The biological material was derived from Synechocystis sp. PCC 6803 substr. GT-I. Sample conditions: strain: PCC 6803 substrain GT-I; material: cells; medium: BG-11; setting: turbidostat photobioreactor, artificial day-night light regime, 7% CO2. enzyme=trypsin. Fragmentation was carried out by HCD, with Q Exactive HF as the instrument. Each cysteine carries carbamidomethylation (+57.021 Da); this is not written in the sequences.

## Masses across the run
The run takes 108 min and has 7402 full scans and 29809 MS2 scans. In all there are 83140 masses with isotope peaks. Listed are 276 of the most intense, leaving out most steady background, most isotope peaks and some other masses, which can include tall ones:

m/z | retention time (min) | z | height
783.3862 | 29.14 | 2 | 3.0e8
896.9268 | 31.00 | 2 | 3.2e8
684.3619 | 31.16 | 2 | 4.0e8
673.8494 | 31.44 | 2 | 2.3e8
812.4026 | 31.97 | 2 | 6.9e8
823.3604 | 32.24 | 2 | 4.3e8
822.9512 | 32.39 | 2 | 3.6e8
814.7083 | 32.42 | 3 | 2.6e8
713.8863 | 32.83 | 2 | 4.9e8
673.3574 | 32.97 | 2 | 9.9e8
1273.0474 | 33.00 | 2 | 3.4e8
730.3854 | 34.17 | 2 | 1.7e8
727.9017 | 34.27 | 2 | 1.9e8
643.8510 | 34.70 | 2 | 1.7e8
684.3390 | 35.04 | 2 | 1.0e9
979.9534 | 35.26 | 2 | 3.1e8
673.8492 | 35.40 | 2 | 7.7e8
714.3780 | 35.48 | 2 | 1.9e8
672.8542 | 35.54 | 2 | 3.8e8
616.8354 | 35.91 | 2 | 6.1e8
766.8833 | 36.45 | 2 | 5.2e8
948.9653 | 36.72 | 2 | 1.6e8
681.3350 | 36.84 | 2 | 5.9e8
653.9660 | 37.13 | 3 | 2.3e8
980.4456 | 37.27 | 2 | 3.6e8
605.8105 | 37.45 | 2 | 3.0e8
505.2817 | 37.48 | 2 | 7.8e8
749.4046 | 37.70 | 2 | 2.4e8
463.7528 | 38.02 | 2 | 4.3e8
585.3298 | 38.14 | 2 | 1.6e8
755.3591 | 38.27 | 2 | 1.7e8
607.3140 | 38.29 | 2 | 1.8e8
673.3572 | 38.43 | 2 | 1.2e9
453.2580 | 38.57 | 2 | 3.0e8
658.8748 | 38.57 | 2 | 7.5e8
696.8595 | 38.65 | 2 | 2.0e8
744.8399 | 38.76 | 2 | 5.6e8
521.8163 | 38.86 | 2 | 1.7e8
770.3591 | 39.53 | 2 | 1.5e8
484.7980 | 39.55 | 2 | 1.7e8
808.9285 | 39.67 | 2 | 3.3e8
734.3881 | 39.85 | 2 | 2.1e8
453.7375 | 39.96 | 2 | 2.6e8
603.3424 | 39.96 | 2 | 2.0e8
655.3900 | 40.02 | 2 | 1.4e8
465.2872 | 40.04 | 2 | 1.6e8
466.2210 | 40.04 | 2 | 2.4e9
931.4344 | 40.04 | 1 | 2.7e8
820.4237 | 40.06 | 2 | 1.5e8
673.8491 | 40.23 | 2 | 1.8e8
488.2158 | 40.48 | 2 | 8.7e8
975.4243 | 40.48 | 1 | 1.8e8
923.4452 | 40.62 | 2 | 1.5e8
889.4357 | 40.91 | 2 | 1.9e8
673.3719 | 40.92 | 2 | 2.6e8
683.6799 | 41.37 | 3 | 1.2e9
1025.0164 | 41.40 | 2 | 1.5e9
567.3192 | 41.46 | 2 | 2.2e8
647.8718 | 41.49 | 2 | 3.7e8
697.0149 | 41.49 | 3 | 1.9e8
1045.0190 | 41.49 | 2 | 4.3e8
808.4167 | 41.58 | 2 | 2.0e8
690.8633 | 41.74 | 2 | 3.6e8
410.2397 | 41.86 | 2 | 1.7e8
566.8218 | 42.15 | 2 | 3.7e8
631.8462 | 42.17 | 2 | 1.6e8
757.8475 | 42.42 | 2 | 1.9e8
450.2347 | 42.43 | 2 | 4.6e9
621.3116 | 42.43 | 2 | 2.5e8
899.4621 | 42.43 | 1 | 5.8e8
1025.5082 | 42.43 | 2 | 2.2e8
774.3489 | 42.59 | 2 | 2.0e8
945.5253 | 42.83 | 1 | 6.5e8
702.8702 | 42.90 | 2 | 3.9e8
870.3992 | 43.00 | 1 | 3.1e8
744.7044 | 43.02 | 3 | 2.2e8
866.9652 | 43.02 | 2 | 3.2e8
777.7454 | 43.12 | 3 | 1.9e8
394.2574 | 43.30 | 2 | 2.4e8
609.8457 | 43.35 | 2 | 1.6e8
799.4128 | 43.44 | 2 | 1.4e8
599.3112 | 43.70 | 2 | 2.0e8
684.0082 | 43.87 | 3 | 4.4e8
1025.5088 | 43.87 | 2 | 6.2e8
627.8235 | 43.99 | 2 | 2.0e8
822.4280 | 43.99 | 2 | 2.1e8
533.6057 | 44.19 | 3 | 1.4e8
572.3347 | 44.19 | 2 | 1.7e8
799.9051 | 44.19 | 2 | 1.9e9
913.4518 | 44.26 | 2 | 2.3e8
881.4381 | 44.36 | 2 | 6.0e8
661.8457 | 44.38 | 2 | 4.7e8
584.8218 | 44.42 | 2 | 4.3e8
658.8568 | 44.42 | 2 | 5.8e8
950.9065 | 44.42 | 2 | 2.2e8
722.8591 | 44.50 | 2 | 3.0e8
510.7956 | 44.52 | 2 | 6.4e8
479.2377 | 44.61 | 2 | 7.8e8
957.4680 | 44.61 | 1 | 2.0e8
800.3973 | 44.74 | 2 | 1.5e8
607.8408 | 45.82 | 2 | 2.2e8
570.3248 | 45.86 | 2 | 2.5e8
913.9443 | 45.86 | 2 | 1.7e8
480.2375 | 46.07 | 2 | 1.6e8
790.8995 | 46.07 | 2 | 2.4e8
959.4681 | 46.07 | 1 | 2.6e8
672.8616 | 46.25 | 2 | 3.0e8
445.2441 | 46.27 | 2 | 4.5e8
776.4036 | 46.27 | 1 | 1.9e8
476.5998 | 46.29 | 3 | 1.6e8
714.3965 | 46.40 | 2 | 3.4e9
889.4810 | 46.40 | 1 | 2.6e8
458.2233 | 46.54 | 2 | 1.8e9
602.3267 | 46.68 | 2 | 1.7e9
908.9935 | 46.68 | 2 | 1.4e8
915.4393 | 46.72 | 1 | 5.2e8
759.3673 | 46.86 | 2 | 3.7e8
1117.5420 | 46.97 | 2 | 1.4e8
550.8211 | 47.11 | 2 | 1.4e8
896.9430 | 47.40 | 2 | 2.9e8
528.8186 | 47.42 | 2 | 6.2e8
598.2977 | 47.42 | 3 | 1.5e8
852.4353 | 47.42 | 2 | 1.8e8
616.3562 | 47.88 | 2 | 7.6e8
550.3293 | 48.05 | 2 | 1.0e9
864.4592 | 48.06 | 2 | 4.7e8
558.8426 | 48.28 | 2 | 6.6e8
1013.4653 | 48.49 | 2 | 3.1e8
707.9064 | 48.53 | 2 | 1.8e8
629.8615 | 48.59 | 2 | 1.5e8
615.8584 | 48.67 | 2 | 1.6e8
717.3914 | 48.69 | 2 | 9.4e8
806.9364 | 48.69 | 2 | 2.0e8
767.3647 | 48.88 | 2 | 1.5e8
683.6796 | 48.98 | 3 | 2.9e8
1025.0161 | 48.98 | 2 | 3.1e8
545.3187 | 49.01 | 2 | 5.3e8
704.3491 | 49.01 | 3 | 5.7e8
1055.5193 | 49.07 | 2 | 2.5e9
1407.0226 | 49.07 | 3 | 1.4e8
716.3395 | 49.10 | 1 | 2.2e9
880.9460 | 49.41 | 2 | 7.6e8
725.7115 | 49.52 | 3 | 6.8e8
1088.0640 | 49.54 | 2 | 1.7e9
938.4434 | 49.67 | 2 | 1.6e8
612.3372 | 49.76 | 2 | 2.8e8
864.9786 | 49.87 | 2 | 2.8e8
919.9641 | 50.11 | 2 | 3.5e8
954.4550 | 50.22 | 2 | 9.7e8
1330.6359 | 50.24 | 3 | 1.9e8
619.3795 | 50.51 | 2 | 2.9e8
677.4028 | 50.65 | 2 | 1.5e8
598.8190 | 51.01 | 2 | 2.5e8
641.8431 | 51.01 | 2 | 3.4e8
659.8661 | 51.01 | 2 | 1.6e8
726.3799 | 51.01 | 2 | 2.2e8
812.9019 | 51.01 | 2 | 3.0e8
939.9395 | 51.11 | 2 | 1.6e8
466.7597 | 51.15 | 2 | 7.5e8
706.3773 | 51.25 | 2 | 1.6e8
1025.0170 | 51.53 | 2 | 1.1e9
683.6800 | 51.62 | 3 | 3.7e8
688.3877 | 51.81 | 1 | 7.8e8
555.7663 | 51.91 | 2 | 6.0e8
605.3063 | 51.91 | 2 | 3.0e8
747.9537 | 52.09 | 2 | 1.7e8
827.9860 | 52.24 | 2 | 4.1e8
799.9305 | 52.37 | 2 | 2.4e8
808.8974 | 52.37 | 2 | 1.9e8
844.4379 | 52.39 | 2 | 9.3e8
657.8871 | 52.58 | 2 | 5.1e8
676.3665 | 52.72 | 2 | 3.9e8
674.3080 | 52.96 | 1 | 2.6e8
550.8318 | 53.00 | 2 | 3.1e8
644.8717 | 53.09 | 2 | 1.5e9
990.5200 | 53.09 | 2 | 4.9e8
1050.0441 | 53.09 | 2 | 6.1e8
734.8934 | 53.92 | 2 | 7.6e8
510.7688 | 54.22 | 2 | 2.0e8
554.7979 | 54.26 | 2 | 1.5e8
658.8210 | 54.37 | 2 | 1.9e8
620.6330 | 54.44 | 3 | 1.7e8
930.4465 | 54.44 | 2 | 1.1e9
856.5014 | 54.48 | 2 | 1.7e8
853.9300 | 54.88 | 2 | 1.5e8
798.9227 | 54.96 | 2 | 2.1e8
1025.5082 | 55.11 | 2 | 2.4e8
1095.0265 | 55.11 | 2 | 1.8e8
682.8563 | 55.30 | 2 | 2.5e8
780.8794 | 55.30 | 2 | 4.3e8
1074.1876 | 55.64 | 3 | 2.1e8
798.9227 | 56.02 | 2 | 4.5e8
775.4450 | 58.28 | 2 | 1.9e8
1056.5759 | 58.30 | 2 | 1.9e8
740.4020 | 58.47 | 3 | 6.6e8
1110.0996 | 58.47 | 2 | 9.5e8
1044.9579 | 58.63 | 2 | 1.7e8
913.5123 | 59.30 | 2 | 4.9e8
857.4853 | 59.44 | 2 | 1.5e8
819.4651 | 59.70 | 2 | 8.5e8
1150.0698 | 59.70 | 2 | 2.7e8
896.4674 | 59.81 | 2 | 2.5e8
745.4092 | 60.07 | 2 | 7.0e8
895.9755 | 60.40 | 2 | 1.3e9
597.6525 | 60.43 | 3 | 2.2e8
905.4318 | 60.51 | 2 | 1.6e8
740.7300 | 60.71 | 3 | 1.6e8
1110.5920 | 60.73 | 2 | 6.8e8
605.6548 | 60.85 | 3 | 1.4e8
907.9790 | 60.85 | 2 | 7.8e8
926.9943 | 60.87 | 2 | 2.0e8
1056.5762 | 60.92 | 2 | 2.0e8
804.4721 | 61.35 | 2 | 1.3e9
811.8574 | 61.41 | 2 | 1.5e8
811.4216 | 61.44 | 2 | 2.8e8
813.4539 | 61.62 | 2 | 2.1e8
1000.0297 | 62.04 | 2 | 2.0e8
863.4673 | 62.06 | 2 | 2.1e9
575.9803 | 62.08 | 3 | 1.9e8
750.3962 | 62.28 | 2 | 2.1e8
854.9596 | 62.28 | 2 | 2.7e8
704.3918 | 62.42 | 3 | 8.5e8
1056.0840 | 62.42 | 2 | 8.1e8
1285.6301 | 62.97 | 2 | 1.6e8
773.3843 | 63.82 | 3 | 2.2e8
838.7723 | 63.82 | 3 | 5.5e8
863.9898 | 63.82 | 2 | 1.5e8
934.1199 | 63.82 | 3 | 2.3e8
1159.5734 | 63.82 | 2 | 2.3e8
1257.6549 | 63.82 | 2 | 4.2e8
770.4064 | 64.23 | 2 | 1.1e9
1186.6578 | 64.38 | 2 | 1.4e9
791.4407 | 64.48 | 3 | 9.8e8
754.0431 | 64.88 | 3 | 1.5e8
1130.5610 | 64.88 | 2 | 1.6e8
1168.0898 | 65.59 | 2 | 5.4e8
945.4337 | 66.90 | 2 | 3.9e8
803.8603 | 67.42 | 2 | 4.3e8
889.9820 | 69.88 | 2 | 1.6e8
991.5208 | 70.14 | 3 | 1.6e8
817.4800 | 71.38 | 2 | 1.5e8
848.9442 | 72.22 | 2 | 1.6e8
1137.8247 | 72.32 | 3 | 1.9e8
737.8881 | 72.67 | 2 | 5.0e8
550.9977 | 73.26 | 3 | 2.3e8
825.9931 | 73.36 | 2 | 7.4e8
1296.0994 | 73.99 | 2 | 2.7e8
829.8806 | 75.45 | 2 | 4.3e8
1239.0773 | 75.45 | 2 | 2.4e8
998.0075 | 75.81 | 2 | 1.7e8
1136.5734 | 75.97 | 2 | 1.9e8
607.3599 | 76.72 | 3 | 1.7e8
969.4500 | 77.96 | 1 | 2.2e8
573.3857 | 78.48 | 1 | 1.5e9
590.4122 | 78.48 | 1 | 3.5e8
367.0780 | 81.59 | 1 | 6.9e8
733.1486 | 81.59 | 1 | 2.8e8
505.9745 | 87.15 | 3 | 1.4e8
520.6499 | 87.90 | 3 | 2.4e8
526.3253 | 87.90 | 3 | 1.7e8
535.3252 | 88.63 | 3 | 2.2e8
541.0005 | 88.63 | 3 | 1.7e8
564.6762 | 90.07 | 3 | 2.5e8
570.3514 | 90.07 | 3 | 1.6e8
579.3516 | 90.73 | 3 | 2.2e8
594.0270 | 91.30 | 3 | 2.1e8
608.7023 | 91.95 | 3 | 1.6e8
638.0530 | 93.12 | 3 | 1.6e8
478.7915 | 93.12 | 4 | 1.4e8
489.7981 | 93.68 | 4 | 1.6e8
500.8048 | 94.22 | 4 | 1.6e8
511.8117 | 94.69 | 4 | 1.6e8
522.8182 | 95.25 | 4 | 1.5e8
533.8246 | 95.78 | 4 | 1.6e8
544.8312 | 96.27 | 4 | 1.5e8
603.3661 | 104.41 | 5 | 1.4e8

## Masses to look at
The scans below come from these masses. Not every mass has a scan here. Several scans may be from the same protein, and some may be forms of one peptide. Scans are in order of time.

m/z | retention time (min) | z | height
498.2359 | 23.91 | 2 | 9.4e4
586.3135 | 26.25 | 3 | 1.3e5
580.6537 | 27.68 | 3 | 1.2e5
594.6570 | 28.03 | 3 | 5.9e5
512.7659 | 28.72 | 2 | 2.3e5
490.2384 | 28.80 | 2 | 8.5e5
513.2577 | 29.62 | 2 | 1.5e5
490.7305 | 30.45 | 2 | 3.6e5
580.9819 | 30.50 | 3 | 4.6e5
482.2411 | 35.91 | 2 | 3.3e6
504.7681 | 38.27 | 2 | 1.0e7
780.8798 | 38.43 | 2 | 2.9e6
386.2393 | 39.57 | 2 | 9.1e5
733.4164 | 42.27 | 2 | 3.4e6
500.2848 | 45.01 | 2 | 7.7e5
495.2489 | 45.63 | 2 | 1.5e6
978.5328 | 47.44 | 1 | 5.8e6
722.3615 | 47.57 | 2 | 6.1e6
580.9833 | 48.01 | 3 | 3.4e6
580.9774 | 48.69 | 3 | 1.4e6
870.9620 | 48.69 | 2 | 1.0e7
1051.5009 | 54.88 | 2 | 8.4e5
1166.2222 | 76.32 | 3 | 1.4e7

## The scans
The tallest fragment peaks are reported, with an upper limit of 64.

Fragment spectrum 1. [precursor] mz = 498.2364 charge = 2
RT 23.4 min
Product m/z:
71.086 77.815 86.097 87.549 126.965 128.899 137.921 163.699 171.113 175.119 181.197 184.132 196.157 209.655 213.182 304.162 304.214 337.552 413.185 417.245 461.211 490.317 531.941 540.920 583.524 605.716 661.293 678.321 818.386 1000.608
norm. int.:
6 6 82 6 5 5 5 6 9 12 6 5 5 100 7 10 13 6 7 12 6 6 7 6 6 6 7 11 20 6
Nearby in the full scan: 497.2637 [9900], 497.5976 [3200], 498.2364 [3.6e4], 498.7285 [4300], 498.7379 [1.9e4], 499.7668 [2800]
Fragment ions: {"175.12": "y1+ +R", "304.16": "y2+ +E", "417.25": "y3+ +I", "678.32": "y5+ +NM[Oxidation]", "413.19": "y6++ +M[Oxidation]", "171.11": "b2+ +LG", "661.29": "y5-NH3+", "818.39": "y7-CH4SO+", "86.10": "immonium L/I"}
Proposed sequence: LGM[Oxidation]NM[Oxidation]IER (99%)
From: Thylakoid-associated single-stranded DNA-binding protein slr1034 (slr1034, P73145)

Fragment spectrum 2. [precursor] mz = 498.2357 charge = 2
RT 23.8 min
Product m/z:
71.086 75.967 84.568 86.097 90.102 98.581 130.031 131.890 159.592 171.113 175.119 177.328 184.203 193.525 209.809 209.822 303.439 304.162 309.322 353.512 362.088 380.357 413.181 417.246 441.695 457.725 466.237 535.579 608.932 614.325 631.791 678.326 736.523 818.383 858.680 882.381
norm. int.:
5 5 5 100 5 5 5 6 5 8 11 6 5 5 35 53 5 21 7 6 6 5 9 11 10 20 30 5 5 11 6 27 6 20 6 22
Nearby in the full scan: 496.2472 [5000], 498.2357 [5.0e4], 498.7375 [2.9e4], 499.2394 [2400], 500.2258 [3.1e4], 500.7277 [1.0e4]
Same precursor as scan 1 and at about the same time. Shared peaks include that scan's b2+, y1+, y2+, y3+, y5+ and y6++.
Fragment ions: {"175.12": "y1+ +R", "304.16": "y2+ +E", "417.25": "y3+ +I", "678.33": "y5+ +NM[Oxidation]", "413.18": "y6++ +M[Oxidation]", "882.38": "y7+ +G", "441.70": "y7++", "171.11": "b2+ +LG", "614.33": "y5-CH4SO+", "818.38": "y7-CH4SO+", "466.24": "prec-CH4SO++", "86.10": "immonium L/I"}
Proposed sequence: LGM[Oxidation]NM[Oxidation]IER (99%)
From: Thylakoid-associated single-stranded DNA-binding protein slr1034 (slr1034, P73145)

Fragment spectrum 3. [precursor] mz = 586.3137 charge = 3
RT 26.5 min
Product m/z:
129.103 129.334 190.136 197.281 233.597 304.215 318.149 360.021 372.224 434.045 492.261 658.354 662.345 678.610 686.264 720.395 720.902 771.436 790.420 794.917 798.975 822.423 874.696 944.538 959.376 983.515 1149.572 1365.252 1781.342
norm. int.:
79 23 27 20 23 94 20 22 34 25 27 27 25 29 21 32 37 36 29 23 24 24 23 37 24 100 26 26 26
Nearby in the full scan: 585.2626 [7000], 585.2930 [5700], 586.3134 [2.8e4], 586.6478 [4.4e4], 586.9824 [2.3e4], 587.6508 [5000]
Fragment ions: {"372.22": "y3+ +PQK", "658.35": "y6+ +SQA", "771.44": "y7+ +L", "983.52": "y9+ +PN[Deamidated]", "492.26": "y9++", "720.40": "y13++", "822.42": "y15++ +GM[Oxidation]", "318.15": "b3+ +LGM[Oxidation]", "129.10": "y1-H2O+", "662.35": "y12-NH3++", "790.42": "y15-CH4SO++", "720.90": "y13++ iso1"}
Proposed sequence: LGM[Oxidation]VQTKPN[Deamidated]LSQAPQK (90%)
From: C4-dicarboxylase binding protein (dctP, P73589)

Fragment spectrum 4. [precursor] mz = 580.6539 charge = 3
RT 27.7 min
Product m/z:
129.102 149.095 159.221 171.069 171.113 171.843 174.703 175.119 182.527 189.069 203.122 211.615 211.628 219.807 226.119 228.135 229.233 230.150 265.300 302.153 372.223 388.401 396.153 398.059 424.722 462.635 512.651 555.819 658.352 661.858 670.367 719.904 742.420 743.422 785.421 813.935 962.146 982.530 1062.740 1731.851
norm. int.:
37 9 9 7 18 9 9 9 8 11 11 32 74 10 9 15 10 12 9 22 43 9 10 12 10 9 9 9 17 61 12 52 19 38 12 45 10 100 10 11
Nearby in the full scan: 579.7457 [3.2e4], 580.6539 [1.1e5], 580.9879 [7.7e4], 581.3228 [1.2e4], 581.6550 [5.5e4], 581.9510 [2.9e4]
Against scan 3, this peptide measures about 16.98 Da lighter. Shared peaks include scan 3's y3+ and y6+. Moved by the same mass, divided by the ion's charge: that scan's y15++ to 813.94.
Fragment ions: {"372.22": "y3+ +PQK", "658.35": "y6+ +SQA", "982.53": "y9+ +PNL", "555.82": "y10++ +K", "670.37": "y12++ +QT", "719.90": "y13++ +V", "785.42": "y14++ +M", "813.94": "y15++ +G", "171.11": "b2+ +LG", "302.15": "b3+ +M", "129.10": "y1-H2O+", "661.86": "y12-NH3++", "189.07": "internal GM", "226.12": "internal PQ", "228.14": "internal VQ", "230.15": "internal TK"}
Proposed sequence: LGMVQTKPNLSQAPQK (99%)
From: C4-dicarboxylase binding protein (dctP, P73589)

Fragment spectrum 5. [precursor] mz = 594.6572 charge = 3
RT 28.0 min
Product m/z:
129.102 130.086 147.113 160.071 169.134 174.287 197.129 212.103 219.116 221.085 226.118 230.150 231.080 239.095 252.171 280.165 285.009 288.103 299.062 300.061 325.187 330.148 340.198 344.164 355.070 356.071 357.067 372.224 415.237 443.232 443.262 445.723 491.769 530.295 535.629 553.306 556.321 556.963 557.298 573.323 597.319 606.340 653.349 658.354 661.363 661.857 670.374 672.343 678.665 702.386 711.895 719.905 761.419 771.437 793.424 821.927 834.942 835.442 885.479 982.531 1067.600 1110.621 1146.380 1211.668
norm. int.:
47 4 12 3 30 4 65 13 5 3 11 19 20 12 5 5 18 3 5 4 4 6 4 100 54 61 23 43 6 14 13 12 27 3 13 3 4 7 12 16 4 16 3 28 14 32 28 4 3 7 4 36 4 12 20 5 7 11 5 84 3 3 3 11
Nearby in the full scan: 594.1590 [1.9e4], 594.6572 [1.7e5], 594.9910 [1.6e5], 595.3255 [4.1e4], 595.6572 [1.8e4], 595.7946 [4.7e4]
Relative to scan 3, the neutral mass is about 25.03 Da heavier. Recurring here: scan 3's y3+, y6+ and y7+.
Fragment ions: {"147.11": "y1+ +K", "372.22": "y3+ +PQ", "443.26": "y4+ +A", "658.35": "y6+ +SQ", "771.44": "y7+ +L", "885.48": "y8+ +N", "982.53": "y9+ +P", "491.77": "y9++", "1110.62": "y10+ +K", "606.34": "y11++ +T", "670.37": "y12++ +Q", "719.91": "y13++ +V", "793.42": "y14++ +M[Oxidation]", "821.93": "y15++ +G", "197.13": "b2+ +[Delta:H(2)C(2)]-LG", "344.16": "b3+ +M[Oxidation]", "443.23": "b4+ +V", "672.34": "b6+ +QT", "129.10": "y1-H2O+", "130.09": "y1-NH3+", "661.86": "y12-NH3++", "761.42": "y14-CH4SO++", "280.17": "b3-CH4SO+", "597.32": "b11-H2O++", "169.13": "a2+", "415.24": "a4+", "573.32": "prec-CH4SO+++", "212.10": "internal PN", "226.12": "internal PQ", "230.15": "internal TK", "325.19": "internal PNL", "340.20": "internal KPN"}
Proposed sequence: [Delta:H(2)C(2)]-LGM[Oxidation]VQTKPNLSQAPQK (85%)
From: C4-dicarboxylase binding protein (dctP, P73589)

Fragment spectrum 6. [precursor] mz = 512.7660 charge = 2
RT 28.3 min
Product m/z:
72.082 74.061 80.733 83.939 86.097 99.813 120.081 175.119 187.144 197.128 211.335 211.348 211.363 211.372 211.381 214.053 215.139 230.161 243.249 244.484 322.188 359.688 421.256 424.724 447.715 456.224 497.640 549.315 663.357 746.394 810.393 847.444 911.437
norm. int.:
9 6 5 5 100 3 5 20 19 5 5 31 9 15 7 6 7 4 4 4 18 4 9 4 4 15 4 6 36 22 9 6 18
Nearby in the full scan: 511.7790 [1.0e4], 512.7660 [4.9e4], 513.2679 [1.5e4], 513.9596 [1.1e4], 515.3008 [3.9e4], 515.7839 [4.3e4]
Fragment ions: {"175.12": "y1+ +R", "322.19": "y2+ +F", "421.26": "y3+ +V", "549.32": "y4+ +Q", "663.36": "y5+ +N", "810.39": "y6+ +M[Oxidation]", "911.44": "y7+ +T", "456.22": "y7++", "215.14": "b2+ +IT", "746.39": "y6-CH4SO+", "847.44": "y7-CH4SO+", "447.72": "y7-NH3++", "197.13": "b2-H2O+", "187.14": "a2+", "72.08": "immonium V", "74.06": "immonium T", "86.10": "immonium L/I", "120.08": "immonium F"}
Proposed sequence: ITM[Oxidation]NQVFR (99%)
From: C4-dicarboxylase binding protein (dctP, P73589)

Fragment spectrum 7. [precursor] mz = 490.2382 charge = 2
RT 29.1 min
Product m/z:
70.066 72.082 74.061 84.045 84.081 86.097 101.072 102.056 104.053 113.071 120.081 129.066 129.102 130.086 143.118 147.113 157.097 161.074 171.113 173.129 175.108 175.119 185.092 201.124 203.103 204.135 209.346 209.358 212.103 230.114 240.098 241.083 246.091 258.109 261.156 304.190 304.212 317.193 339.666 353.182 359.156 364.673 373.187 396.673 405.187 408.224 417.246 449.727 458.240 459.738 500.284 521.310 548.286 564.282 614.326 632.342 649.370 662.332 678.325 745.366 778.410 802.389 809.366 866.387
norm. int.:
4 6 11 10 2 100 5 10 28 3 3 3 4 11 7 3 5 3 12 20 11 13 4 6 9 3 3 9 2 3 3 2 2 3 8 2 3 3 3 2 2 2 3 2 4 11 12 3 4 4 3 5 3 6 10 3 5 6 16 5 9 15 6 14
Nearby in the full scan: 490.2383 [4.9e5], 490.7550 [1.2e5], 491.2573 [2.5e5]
Compared with scan 2, the neutral mass is about 16.00 Da lighter. Shared peaks include scan 2's b2+, y1+, y3+ and y5+. Moved by the same mass, divided by the ion's charge: scan 2's y6++ to 405.19, y7+ to 866.39.
Fragment ions: {"175.12": "y1+ +R", "417.25": "y3+ +IE", "564.28": "y4+ +M[Oxidation]", "678.33": "y5+ +N", "339.67": "y5++", "809.37": "y6+ +M", "405.19": "y6++", "866.39": "y7+ +G", "171.11": "b2+ +LG", "500.28": "y4-CH4SO+", "614.33": "y5-CH4SO+", "745.37": "y6-CH4SO+", "373.19": "y6-CH4SO++", "396.67": "y6-NH3++", "802.39": "y7-CH4SO+", "143.12": "a2+", "458.24": "prec-CH4SO++", "246.09": "internal MN", "84.05": "immonium E-H2O", "86.10": "immonium L/I", "102.06": "immonium E", "104.05": "immonium M"}
Proposed sequence: LGMNM[Oxidation]IER (95%)
From: Thylakoid-associated single-stranded DNA-binding protein slr1034 (slr1034, P73145)

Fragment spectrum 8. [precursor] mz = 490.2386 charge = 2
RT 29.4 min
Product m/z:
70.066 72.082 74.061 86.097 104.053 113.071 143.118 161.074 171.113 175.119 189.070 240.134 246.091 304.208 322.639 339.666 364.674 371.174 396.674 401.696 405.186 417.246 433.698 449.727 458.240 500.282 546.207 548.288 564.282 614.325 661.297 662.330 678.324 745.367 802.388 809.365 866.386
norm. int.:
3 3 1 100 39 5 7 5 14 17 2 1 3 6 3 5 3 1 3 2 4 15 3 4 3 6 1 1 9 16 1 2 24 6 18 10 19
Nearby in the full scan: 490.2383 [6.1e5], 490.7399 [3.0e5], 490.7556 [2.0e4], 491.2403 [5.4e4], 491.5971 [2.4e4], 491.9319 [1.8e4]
Same precursor as scan 7 and at about the same time. Shared peaks include scan 7's y1+, y3+, y4+, y5+, y5++, y6+, y6++ and y7+.
Fragment ions: {"175.12": "y1+ +R", "417.25": "y3+ +IE", "564.28": "y4+ +M[Oxidation]", "678.32": "y5+ +N", "339.67": "y5++", "809.37": "y6+ +M", "405.19": "y6++", "866.39": "y7+ +G", "433.70": "y7++", "171.11": "b2+ +LG", "500.28": "y4-CH4SO+", "614.33": "y5-CH4SO+", "661.30": "y5-NH3+", "745.37": "y6-CH4SO+", "396.67": "y6-NH3++", "802.39": "y7-CH4SO+", "401.70": "y7-CH4SO++", "546.21": "b5-NH3+", "143.12": "a2+", "458.24": "prec-CH4SO++", "161.07": "internal GM-CO", "189.07": "internal GM", "246.09": "internal MN", "86.10": "immonium L/I", "104.05": "immonium M"}
Proposed sequence: LGMNM[Oxidation]IER (99%)
From: Thylakoid-associated single-stranded DNA-binding protein slr1034 (slr1034, P73145)

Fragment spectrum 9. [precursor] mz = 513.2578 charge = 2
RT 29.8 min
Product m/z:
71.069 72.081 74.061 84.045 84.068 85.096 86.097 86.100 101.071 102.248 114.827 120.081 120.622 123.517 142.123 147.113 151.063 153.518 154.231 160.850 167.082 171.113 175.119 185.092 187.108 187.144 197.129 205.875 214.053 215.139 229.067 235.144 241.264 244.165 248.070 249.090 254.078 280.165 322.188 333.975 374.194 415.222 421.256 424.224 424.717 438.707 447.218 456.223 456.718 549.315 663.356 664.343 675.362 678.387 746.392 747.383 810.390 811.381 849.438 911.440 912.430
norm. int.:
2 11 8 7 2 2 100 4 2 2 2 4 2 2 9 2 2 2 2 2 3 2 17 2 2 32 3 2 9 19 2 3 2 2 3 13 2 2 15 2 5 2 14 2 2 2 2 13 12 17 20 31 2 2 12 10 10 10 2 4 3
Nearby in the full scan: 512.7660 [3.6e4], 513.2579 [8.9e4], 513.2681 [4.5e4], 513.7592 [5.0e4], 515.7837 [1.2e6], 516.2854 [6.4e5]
Compared with scan 6, the neutral mass is about 0.98 Da heavier. Recurring here: scan 6's b2+, y1+, y2+, y3+ and y4+. Shifted by that mass, divided by the ion's charge: scan 6's y5+ to 664.34, y6+ to 811.38, y7+ to 912.43, y7++ to 456.72.
Fragment ions: {"175.12": "y1+ +R", "322.19": "y2+ +F", "421.26": "y3+ +V", "549.32": "y4+ +Q", "664.34": "y5+ +N[Deamidated]", "811.38": "y6+ +M[Oxidation]", "912.43": "y7+ +T", "456.72": "y7++", "215.14": "b2+ +IT", "747.38": "y6-CH4SO+", "424.72": "y7-CH4SO++", "197.13": "b2-H2O+", "187.14": "a2+", "249.09": "internal TM[Oxidation]", "72.08": "immonium V", "74.06": "immonium T", "84.05": "immonium Q-NH3", "86.10": "immonium L/I", "101.07": "immonium Q", "120.08": "immonium F"}
Proposed sequence: ITM[Oxidation]N[Deamidated]QVFR (98%)
From: C4-dicarboxylase binding protein (dctP, P73589)

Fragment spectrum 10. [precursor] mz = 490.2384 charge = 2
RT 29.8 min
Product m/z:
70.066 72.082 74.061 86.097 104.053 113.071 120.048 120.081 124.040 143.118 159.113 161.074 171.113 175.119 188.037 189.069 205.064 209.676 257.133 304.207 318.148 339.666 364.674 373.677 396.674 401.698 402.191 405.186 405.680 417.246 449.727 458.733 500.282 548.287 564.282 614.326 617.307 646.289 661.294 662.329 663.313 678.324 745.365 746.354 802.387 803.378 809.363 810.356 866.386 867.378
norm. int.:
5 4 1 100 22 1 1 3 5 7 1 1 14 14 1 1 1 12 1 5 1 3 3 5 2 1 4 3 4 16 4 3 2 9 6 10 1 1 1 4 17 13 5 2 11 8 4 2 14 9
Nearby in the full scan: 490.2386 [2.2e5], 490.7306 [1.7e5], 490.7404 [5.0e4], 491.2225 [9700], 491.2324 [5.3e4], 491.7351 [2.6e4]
Same precursor as scan 7. The peaks in common include scan 7's y1+, y3+, y4+, y5+, y5++, y6+, y6++ and y7+.
Fragment ions: {"175.12": "y1+ +R", "417.25": "y3+ +IE", "564.28": "y4+ +M[Oxidation]", "678.32": "y5+ +N", "339.67": "y5++", "809.36": "y6+ +M", "405.19": "y6++", "866.39": "y7+ +G", "171.11": "b2+ +LG", "500.28": "y4-CH4SO+", "614.33": "y5-CH4SO+", "661.29": "y5-NH3+", "745.37": "y6-CH4SO+", "396.67": "y6-NH3++", "802.39": "y7-CH4SO+", "143.12": "a2+", "161.07": "internal GM-CO", "189.07": "internal GM", "86.10": "immonium L/I", "104.05": "immonium M"}
Proposed sequence: LGMNM[Oxidation]IER (90%); LGM[Oxidation]NMIER (5%)
The peaks do not settle the modification site.
From: Thylakoid-associated single-stranded DNA-binding protein slr1034 (slr1034, P73145)

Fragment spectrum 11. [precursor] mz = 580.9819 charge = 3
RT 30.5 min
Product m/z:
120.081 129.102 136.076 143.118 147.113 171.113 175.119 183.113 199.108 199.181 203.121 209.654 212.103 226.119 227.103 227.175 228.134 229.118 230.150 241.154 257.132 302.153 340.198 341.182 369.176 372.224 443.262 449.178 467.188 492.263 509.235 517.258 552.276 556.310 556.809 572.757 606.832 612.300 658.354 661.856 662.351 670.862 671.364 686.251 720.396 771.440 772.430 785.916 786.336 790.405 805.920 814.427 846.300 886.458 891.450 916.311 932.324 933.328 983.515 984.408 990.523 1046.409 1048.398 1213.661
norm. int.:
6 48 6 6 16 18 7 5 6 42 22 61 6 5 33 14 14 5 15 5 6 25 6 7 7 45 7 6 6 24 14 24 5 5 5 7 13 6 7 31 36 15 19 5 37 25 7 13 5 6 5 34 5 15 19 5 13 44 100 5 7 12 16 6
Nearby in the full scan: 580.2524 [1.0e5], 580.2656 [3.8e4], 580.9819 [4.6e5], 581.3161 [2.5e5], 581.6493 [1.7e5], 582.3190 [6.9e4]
Relative to scan 4, the neutral mass is about 0.98 Da heavier. The peaks in common include scan 4's b2+, b3+, y3+ and y6+. Shifted by that mass, divided by the ion's charge: scan 4's y9+ to 983.52, y10++ to 556.31, y12++ to 670.86, y13++ to 720.40, y14++ to 785.92.
Fragment ions: {"147.11": "y1+ +K", "372.22": "y3+ +PQ", "443.26": "y4+ +A", "658.35": "y6+ +SQ", "771.44": "y7+ +L", "886.46": "y8+ +N[Deamidated]", "983.52": "y9+ +P", "492.26": "y9++", "556.31": "y10++ +K", "606.83": "y11++ +T", "670.86": "y12++ +Q", "720.40": "y13++ +V", "785.92": "y14++ +M", "814.43": "y15++ +G", "171.11": "b2+ +LG", "302.15": "b3+ +M", "129.10": "y1-H2O+", "661.86": "y12-H2O++", "662.35": "y12-NH3++", "805.92": "y15-NH3++", "143.12": "a2+", "226.12": "internal PQ", "228.13": "internal VQ", "229.12": "internal N[Deamidated]L", "230.15": "internal TK", "341.18": "internal KPN[Deamidated]", "612.30": "internal PN[Deamidated]LSQA", "556.81": "y10++ iso1", "671.36": "y12++ iso1"}
Proposed sequence: LGMVQTKPN[Deamidated]LSQAPQK (98%)
From: C4-dicarboxylase binding protein (dctP, P73589)

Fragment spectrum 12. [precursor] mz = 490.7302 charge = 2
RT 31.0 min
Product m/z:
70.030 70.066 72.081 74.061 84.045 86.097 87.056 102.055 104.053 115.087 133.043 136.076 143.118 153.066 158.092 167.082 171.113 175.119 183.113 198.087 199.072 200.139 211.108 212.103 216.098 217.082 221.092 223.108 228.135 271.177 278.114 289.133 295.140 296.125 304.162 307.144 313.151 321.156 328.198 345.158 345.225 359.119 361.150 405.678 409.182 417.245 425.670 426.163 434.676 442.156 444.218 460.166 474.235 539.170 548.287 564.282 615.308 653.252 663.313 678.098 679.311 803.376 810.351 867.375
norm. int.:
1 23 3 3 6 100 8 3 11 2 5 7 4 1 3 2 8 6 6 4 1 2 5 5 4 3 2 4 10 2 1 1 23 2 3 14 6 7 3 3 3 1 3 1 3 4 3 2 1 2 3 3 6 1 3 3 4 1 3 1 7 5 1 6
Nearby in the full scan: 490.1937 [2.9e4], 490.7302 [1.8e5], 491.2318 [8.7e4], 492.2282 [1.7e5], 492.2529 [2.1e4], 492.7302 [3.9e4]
Relative to scan 8, this peptide measures about 0.98 Da heavier. The peaks in common include scan 8's b2+, y1+, y3+ and y4+. Shifted by that mass, divided by the ion's charge: scan 8's y5+ to 679.31, y6+ to 810.35, y6++ to 405.68, y7+ to 867.38.
Fragment ions: {"175.12": "y1+ +R", "304.16": "y2+ +E", "417.25": "y3+ +I", "564.28": "y4+ +M[Oxidation]", "679.31": "y5+ +N[Deamidated]", "810.35": "y6+ +M", "405.68": "y6++", "867.38": "y7+ +G", "171.11": "b2+ +LG", "158.09": "y1-NH3+", "615.31": "y5-CH4SO+", "803.38": "y7-CH4SO+", "143.12": "a2+", "84.05": "immonium E-H2O", "86.10": "immonium L/I", "102.06": "immonium E", "104.05": "immonium M"}
Proposed sequence: LGMN[Deamidated]M[Oxidation]IER (65%); LGM[Oxidation]N[Deamidated]MIER (30%)
The peaks do not settle the modification site.
From: Thylakoid-associated single-stranded DNA-binding protein slr1034 (slr1034, P73145)

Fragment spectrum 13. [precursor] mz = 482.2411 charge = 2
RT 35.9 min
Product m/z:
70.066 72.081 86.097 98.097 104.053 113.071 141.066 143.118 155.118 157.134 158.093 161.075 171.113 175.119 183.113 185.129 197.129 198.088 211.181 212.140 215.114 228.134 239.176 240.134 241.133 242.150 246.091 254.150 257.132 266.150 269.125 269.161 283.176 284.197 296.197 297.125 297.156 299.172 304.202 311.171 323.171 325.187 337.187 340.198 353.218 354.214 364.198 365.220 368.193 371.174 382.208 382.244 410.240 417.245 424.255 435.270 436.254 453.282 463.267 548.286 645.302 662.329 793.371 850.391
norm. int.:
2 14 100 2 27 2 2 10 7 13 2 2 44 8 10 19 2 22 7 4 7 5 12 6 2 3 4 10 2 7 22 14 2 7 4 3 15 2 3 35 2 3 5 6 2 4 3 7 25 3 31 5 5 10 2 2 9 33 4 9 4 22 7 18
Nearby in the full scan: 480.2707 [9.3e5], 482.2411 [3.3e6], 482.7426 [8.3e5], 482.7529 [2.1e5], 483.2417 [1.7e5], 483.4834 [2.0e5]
Relative to scan 7, this peptide measures about 15.99 Da lighter. Recurring here: scan 7's b2+, y1+ and y3+. Shifted by that mass: scan 7's y4+ to 548.29, y5+ to 662.33, y6+ to 793.37, y7+ to 850.39.
Fragment ions: {"175.12": "y1+ +R", "417.25": "y3+ +IE", "548.29": "y4+ +M", "662.33": "y5+ +N", "793.37": "y6+ +M", "850.39": "y7+ +G", "171.11": "b2+ +LG", "158.09": "y1-NH3+", "645.30": "y5-NH3+", "143.12": "a2+", "86.10": "immonium L/I", "104.05": "immonium M"}
Proposed sequence: LGMNMIER (99%)
From: Thylakoid-associated single-stranded DNA-binding protein slr1034 (slr1034, P73145)

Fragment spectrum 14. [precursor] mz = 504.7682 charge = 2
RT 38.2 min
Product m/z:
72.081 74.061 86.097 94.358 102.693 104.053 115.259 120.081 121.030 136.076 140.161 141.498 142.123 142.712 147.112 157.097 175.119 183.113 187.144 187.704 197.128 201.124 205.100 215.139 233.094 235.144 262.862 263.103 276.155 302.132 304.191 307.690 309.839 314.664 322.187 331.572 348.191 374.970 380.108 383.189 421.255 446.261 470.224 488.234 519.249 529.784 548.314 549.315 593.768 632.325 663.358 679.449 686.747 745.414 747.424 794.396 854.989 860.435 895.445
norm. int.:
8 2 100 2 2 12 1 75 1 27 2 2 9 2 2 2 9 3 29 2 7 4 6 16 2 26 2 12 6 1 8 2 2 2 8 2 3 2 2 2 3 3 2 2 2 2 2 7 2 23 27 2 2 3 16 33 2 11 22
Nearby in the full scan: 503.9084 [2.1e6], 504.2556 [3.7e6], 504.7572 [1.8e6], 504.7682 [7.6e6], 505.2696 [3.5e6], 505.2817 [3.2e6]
Against scan 6, this peptide measures about 16.00 Da lighter. Recurring here: scan 6's b2+, y1+, y2+, y3+, y4+ and y5+. Moved by the same mass: scan 6's y6+ to 794.40, y7+ to 895.45.
Fragment ions: {"175.12": "y1+ +R", "322.19": "y2+ +F", "421.26": "y3+ +V", "549.32": "y4+ +Q", "663.36": "y5+ +N", "794.40": "y6+ +M", "895.45": "y7+ +T", "215.14": "b2+ +IT", "197.13": "b2-H2O+", "187.14": "a2+", "205.10": "internal TM-CO", "233.09": "internal TM", "72.08": "immonium V", "74.06": "immonium T", "86.10": "immonium L/I", "104.05": "immonium M", "120.08": "immonium F"}
Proposed sequence: ITMNQVFR (99%)
From: C4-dicarboxylase binding protein (dctP, P73589)

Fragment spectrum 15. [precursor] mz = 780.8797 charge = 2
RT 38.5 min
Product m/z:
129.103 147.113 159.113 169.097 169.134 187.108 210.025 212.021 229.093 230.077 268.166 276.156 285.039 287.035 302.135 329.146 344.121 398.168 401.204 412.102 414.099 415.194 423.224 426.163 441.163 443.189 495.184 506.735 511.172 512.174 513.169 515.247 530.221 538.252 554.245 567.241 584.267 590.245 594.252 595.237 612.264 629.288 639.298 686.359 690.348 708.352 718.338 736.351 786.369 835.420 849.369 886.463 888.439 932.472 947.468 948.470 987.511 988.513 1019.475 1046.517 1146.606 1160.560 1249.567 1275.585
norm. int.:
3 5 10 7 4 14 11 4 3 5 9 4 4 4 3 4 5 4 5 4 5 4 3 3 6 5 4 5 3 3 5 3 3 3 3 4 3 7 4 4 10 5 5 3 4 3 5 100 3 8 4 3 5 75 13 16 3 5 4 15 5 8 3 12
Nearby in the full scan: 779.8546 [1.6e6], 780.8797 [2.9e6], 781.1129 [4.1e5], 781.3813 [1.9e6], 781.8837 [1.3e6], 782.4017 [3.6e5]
Fragment ions: {"147.11": "y1+ +K", "276.16": "y2+ +E", "423.22": "y3+ +F", "538.25": "y4+ +S[Formyl]", "639.30": "y5+ +T", "736.35": "y6+ +P", "835.42": "y7+ +V", "932.47": "y8+ +P", "1046.52": "y9+ +N", "1160.56": "y10+ +N", "1275.59": "y11+ +D", "187.11": "b2+ +VS", "401.20": "b4+ +VD", "515.25": "b5+ +N", "629.29": "b6+ +N", "129.10": "y1-H2O+", "718.34": "y6-H2O+", "169.10": "b2-H2O+", "268.17": "b3-H2O+", "612.26": "b6-NH3+", "159.11": "a2+", "229.09": "internal NN", "230.08": "internal DN", "302.14": "internal SVD", "329.15": "internal VDN", "344.12": "internal DNN", "443.19": "internal VDNN", "590.25": "internal PTS[Formyl]FE"}
Proposed sequence: VSVDNNPVPTS[Formyl]FEK (85%)
From: Photosystem I P700 chlorophyll a apoprotein A1 (psaA, P29254)

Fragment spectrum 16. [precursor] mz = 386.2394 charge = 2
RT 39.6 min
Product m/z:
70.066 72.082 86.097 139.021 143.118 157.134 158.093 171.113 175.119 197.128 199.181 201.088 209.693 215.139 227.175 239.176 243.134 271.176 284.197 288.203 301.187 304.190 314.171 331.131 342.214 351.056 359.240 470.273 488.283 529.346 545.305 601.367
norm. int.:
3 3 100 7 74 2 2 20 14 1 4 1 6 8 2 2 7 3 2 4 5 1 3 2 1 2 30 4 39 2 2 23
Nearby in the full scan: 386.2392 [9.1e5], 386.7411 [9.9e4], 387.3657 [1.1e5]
Fragment ions: {"175.12": "y1+ +R", "288.20": "y2+ +I", "359.24": "y3+ +A", "488.28": "y4+ +E", "601.37": "y5+ +L", "301.19": "y5++", "171.11": "b2+ +GL", "284.20": "b3+ +L", "158.09": "y1-NH3+", "271.18": "y2-NH3+", "342.21": "y3-NH3+", "470.27": "y4-H2O+", "143.12": "a2+", "199.18": "internal LL-CO", "201.09": "internal EA", "215.14": "internal LE-CO", "227.18": "internal LL", "243.13": "internal LE", "314.17": "internal LEA", "86.10": "immonium L/I"}
Proposed sequence: GLLEAIR (99%)
From: Anthranilate synthase component 1 (trpE, P20170)

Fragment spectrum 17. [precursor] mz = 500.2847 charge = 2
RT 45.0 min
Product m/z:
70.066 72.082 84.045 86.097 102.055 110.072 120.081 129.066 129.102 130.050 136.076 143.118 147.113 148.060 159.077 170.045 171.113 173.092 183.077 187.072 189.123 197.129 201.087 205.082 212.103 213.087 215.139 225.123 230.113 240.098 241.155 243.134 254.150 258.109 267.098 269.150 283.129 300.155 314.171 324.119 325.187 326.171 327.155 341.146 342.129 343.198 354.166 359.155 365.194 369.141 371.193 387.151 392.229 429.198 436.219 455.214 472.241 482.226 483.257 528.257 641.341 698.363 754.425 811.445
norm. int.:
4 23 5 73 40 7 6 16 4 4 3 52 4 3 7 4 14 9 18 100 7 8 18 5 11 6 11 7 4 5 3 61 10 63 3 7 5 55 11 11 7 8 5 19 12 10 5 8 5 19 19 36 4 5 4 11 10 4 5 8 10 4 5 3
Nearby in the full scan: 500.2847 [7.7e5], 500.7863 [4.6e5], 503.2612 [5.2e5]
Fragment ions: no assignments
Proposed sequence: unassigned

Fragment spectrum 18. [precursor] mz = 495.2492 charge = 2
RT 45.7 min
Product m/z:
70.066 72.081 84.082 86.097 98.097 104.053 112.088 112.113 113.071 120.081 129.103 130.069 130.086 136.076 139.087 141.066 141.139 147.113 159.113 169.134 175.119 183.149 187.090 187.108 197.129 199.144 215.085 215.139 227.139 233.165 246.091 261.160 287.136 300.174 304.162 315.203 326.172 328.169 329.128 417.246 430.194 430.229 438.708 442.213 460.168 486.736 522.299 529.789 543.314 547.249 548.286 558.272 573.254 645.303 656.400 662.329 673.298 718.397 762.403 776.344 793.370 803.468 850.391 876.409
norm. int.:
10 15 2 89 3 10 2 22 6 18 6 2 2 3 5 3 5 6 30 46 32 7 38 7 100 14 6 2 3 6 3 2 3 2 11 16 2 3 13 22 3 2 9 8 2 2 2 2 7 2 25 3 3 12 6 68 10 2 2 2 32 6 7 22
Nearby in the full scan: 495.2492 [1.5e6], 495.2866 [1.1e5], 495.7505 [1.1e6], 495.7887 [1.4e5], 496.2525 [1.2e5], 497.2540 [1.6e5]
Against scan 13, this peptide measures about 26.02 Da heavier. Recurring here: that scan's y1+, y3+, y4+, y5+, y6+ and y7+. Moved by the same mass: that scan's b2+ to 197.13.
Fragment ions: {"175.12": "y1+ +R", "304.16": "y2+ +E", "417.25": "y3+ +I", "548.29": "y4+ +M", "662.33": "y5+ +N", "793.37": "y6+ +M", "850.39": "y7+ +G", "197.13": "b2+ +[Delta:H(2)C(2)]-LG", "328.17": "b3+ +M", "442.21": "b4+ +N", "573.25": "b5+ +M", "287.14": "y2-NH3+", "645.30": "y5-NH3+", "776.34": "y6-NH3+", "112.11": "a1+", "169.13": "a2+", "300.17": "a3+", "486.74": "prec-NH3++", "246.09": "internal MN", "86.10": "immonium L/I", "104.05": "immonium M", "112.09": "immonium R-NH3"}
Proposed sequence: [Delta:H(2)C(2)]-LGMNMIER (80%)
From: Thylakoid-associated single-stranded DNA-binding protein slr1034 (slr1034, P73145), if the peptide is right

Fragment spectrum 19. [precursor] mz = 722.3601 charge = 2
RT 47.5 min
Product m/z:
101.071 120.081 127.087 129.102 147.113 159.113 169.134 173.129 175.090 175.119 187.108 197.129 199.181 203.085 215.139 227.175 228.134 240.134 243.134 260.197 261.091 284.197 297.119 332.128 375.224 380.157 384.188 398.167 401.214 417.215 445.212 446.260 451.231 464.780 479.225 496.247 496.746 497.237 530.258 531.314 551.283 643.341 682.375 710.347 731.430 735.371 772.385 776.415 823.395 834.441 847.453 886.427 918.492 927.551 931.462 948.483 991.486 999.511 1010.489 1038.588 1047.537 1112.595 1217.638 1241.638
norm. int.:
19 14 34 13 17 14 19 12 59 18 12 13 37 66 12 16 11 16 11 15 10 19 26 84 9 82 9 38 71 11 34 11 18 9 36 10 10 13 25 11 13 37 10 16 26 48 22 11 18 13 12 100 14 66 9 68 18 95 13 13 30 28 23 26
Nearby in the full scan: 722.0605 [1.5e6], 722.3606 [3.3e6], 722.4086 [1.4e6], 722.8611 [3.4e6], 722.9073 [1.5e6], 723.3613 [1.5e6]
Fragment ions: {"175.12": "y1+ +R", "401.21": "y3+ +PE", "530.26": "y4+ +E", "643.34": "y5+ +L", "772.39": "y6+ +E", "886.43": "y7+ +N", "999.51": "y8+ +I", "1112.60": "y9+ +I", "1241.64": "y10+ +E", "203.09": "b2+ +AM", "332.13": "b3+ +E", "445.21": "b4+ +I", "384.19": "y3-NH3+", "175.09": "a2+", "417.22": "a4+"}
Proposed sequence: AMEIINELEPER (99%)
From: Anthranilate synthase component 1 (trpE, P20170)
Apparently also in the isolation window: LIGIEAAGESIVSGK, charge 2, m/z 722.41; its peaks: y1+ 147.11, b2+ 227.18, b3+ 284.20, y8+ 776.42, y9+ 847.45, y10+ 918.49, y11+ 1047.54, y13+ 1217.64

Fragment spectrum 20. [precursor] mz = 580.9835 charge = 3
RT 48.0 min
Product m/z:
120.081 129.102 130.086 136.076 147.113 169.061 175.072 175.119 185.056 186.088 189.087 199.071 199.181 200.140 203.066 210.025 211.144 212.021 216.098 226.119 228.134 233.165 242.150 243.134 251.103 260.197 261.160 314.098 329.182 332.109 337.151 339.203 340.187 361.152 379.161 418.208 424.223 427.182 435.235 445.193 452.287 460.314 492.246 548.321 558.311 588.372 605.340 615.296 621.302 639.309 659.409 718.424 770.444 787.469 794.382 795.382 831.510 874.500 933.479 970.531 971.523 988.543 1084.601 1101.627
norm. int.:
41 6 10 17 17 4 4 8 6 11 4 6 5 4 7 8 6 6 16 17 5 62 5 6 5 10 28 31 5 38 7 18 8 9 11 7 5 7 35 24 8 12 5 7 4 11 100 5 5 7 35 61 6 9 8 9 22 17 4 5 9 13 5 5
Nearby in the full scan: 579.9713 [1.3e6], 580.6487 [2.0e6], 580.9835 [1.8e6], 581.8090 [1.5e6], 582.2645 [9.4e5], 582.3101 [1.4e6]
Fragment ions: {"147.11": "y1+ +K", "260.20": "y2+ +I", "460.31": "y4+ +SL", "588.37": "y5+ +Q", "659.41": "y6+ +A", "787.47": "y7+ +Q", "874.50": "y8+ +S", "988.54": "y9+ +N", "1101.63": "y10+ +L", "261.16": "b2+ +FI", "424.22": "b3+ +Y", "639.31": "b5+ +SQ", "129.10": "y1-H2O+", "130.09": "y1-NH3+", "770.44": "y7-NH3+", "970.53": "y9-H2O+", "971.52": "y9-NH3+", "1084.60": "y10-NH3+", "621.30": "b5-H2O+", "233.17": "a2+", "329.18": "internal SQL", "361.15": "internal YSQ-H2O", "379.16": "internal YSQ", "492.25": "internal IYSQ", "120.08": "immonium F", "136.08": "immonium Y"}
Proposed sequence: FIYSQLNSQAQSLIK selected as M+1 (99%)
From: C4-dicarboxylase binding protein (dctP, P73589)

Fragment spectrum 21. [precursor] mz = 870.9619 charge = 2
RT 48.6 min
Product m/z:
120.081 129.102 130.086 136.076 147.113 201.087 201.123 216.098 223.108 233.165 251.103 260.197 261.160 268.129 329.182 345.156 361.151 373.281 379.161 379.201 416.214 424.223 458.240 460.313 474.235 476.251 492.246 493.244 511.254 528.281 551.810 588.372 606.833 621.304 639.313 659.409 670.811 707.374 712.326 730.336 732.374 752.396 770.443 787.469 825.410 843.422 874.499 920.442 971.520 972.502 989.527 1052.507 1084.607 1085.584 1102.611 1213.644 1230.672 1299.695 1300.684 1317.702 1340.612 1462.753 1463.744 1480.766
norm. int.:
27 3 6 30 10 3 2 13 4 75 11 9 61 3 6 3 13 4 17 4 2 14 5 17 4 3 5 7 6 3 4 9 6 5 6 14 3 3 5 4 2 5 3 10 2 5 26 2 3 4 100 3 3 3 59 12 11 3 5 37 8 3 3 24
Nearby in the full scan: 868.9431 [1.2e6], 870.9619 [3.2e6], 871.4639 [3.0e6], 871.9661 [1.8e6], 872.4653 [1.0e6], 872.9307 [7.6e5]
Fragment ions: {"147.11": "y1+ +K", "260.20": "y2+ +I", "373.28": "y3+ +L", "460.31": "y4+ +S", "588.37": "y5+ +Q", "659.41": "y6+ +A", "787.47": "y7+ +Q", "874.50": "y8+ +S", "989.53": "y9+ +N[Deamidated]", "1102.61": "y10+ +L", "551.81": "y10++", "1230.67": "y11+ +Q", "1317.70": "y12+ +S", "1480.77": "y13+ +Y", "261.16": "b2+ +FI", "424.22": "b3+ +Y", "511.25": "b4+ +S", "639.31": "b5+ +Q", "752.40": "b6+ +L", "129.10": "y1-H2O+", "130.09": "y1-NH3+", "770.44": "y7-NH3+", "971.52": "y9-H2O+", "972.50": "y9-NH3+", "1084.61": "y10-H2O+", "1085.58": "y10-NH3+", "1213.64": "y11-NH3+", "606.83": "y11-H2O++", "1299.70": "y12-H2O+", "1300.68": "y12-NH3+", "1462.75": "y13-H2O+", "732.37": "y13-NH3++", "493.24": "b4-H2O+", "621.30": "b5-H2O+", "233.17": "a2+", "201.12": "internal SL", "216.10": "internal SQ", "223.11": "internal YS-CO", "251.10": "internal YS", "329.18": "internal SQL", "361.15": "internal YSQ-H2O", "379.16": "internal YSQ", "492.25": "internal IYSQ", "120.08": "immonium F", "136.08": "immonium Y", "1463.74": "y13-H2O+ iso1"}
Proposed sequence: FIYSQLN[Deamidated]SQAQSLIK (99%)
From: C4-dicarboxylase binding protein (dctP, P73589)

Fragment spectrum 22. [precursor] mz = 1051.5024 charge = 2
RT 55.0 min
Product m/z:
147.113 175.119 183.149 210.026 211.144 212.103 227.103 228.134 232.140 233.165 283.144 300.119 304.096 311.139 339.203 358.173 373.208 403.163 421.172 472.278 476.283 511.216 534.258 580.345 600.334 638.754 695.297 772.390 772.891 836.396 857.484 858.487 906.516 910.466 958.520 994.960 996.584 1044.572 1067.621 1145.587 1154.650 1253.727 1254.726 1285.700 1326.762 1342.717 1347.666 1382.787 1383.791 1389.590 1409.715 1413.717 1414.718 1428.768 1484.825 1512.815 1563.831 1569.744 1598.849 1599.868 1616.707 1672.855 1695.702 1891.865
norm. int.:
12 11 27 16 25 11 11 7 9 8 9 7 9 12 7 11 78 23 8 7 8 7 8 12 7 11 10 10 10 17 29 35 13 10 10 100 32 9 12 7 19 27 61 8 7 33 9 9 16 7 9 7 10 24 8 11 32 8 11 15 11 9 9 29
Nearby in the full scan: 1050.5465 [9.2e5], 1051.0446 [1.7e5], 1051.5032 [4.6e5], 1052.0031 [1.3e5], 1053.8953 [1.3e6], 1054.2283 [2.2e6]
Fragment ions: {"147.11": "y1+ +K", "373.21": "y3+ +PE", "472.28": "y4+ +V", "600.33": "y6+ +GA", "1145.59": "y11+", "1347.67": "y13+ +AM", "1891.87": "y18+", "994.96": "y19++ +P", "211.14": "b2+ +IP", "1389.59": "b13+", "183.15": "a2+", "228.13": "internal GAV", "511.22": "internal PPSND"}
Proposed sequence: IPPSNDMAMTMEALGAVPEK (90%)
From: C4-dicarboxylase binding protein (dctP, P73589)
Apparently also in the isolation window: ETSLCGLGMSAPNPVISTLR, charge 2, m/z 1052.03; its peaks: y1+ 175.12, y4+ 476.28, y9+ 996.58, y10+ 1067.62, y11+ 1154.65, y12+ 1285.70, y13+ 1342.72, y15+ 1512.82, y16+ 1672.86

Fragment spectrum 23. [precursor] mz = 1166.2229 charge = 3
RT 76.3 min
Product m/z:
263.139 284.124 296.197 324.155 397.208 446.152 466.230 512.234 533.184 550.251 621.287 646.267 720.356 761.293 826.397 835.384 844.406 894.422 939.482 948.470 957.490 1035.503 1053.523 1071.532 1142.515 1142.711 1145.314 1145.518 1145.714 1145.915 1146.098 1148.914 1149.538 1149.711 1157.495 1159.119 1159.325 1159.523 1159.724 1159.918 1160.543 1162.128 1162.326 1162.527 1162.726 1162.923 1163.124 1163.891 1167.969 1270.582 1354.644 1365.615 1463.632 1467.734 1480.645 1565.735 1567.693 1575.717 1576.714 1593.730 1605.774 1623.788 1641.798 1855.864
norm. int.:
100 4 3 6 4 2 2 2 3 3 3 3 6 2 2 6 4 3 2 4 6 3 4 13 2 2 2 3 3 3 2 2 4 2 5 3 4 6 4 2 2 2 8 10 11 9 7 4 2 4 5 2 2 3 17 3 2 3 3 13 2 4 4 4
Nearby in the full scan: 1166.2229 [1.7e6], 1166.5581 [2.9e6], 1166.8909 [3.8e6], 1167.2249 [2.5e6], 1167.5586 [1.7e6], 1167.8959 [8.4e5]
Fragment ions: {"263.14": "y2+ +PF", "1855.86": "y17+", "844.41": "b9+", "957.49": "b10+ +I", "1071.53": "b11+ +N", "1354.64": "b14+ +PGE", "1467.73": "b15+ +L", "1641.80": "b17+ +SS", "296.20": "b3-H2O+", "826.40": "b9-H2O+", "939.48": "b10-H2O+", "1053.52": "b11-H2O+", "1623.79": "b17-H2O+", "1160.54": "prec-NH3+++", "284.12": "internal PGE", "324.16": "internal PPE", "397.21": "internal PGEL", "446.15": "internal NTDD", "512.23": "internal PEAVD", "550.25": "internal PPEPE", "621.29": "internal PPEPEA"}
Proposed sequence: ISLVDSGN[Deamidated]GINPGELSSPPEPEAVDLSNTDDIPF (55%)
From: Thylakoid-associated single-stranded DNA-binding protein slr1034 (slr1034, P73145), if the peptide is right

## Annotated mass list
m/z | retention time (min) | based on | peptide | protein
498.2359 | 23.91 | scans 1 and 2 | LGM[Oxidation]NM[Oxidation]IER | slr1034
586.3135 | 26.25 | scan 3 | LGM[Oxidation]VQTKPN[Deamidated]LSQAPQK | dctP
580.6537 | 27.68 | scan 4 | LGMVQTKPNLSQAPQK | dctP
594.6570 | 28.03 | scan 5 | [Delta:H(2)C(2)]-LGM[Oxidation]VQTKPNLSQAPQK | dctP
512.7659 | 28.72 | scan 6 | ITM[Oxidation]NQVFR | dctP
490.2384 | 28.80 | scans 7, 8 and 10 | LGMNM[Oxidation]IER | slr1034
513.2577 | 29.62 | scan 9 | ITM[Oxidation]N[Deamidated]QVFR | dctP
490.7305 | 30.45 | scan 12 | LGMN[Deamidated]M[Oxidation]IER (site uncertain) | slr1034
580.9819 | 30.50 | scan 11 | LGMVQTKPN[Deamidated]LSQAPQK | dctP
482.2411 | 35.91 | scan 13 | LGMNMIER | slr1034
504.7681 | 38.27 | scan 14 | ITMNQVFR | dctP
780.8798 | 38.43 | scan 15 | VSVDNNPVPTS[Formyl]FEK | psaA
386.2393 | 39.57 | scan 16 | GLLEAIR | trpE
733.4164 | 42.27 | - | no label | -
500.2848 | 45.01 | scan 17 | no label | -
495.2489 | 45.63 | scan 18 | [Delta:H(2)C(2)]-LGMNMIER (uncertain) | slr1034, if the peptide is right
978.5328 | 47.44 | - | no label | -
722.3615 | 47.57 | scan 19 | AMEIINELEPER | trpE
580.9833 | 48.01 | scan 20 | FIYSQLNSQAQSLIK selected as M+1 | dctP
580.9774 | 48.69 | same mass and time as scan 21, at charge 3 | FIYSQLN[Deamidated]SQAQSLIK | dctP
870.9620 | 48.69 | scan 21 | FIYSQLN[Deamidated]SQAQSLIK | dctP
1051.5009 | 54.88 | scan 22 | IPPSNDMAMTMEALGAVPEK | dctP
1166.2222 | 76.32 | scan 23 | ISLVDSGN[Deamidated]GINPGELSSPPEPEAVDLSNTDDIPF (uncertain) | slr1034, if the peptide is right

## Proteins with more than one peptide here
- Scans 3, 4, 5, 6, 9, 11, 14, 20, 21 and 22: 4 peptides of C4-dicarboxylase binding protein (dctP, P73589). These scans cover residues 205-232, 321-336 and 343-357 of its 369 residues.
- Scans 16 and 19: 2 peptides of Anthranilate synthase component 1 (trpE, P20170). These scans cover residues 423-434 and 499-505 of its 508 residues.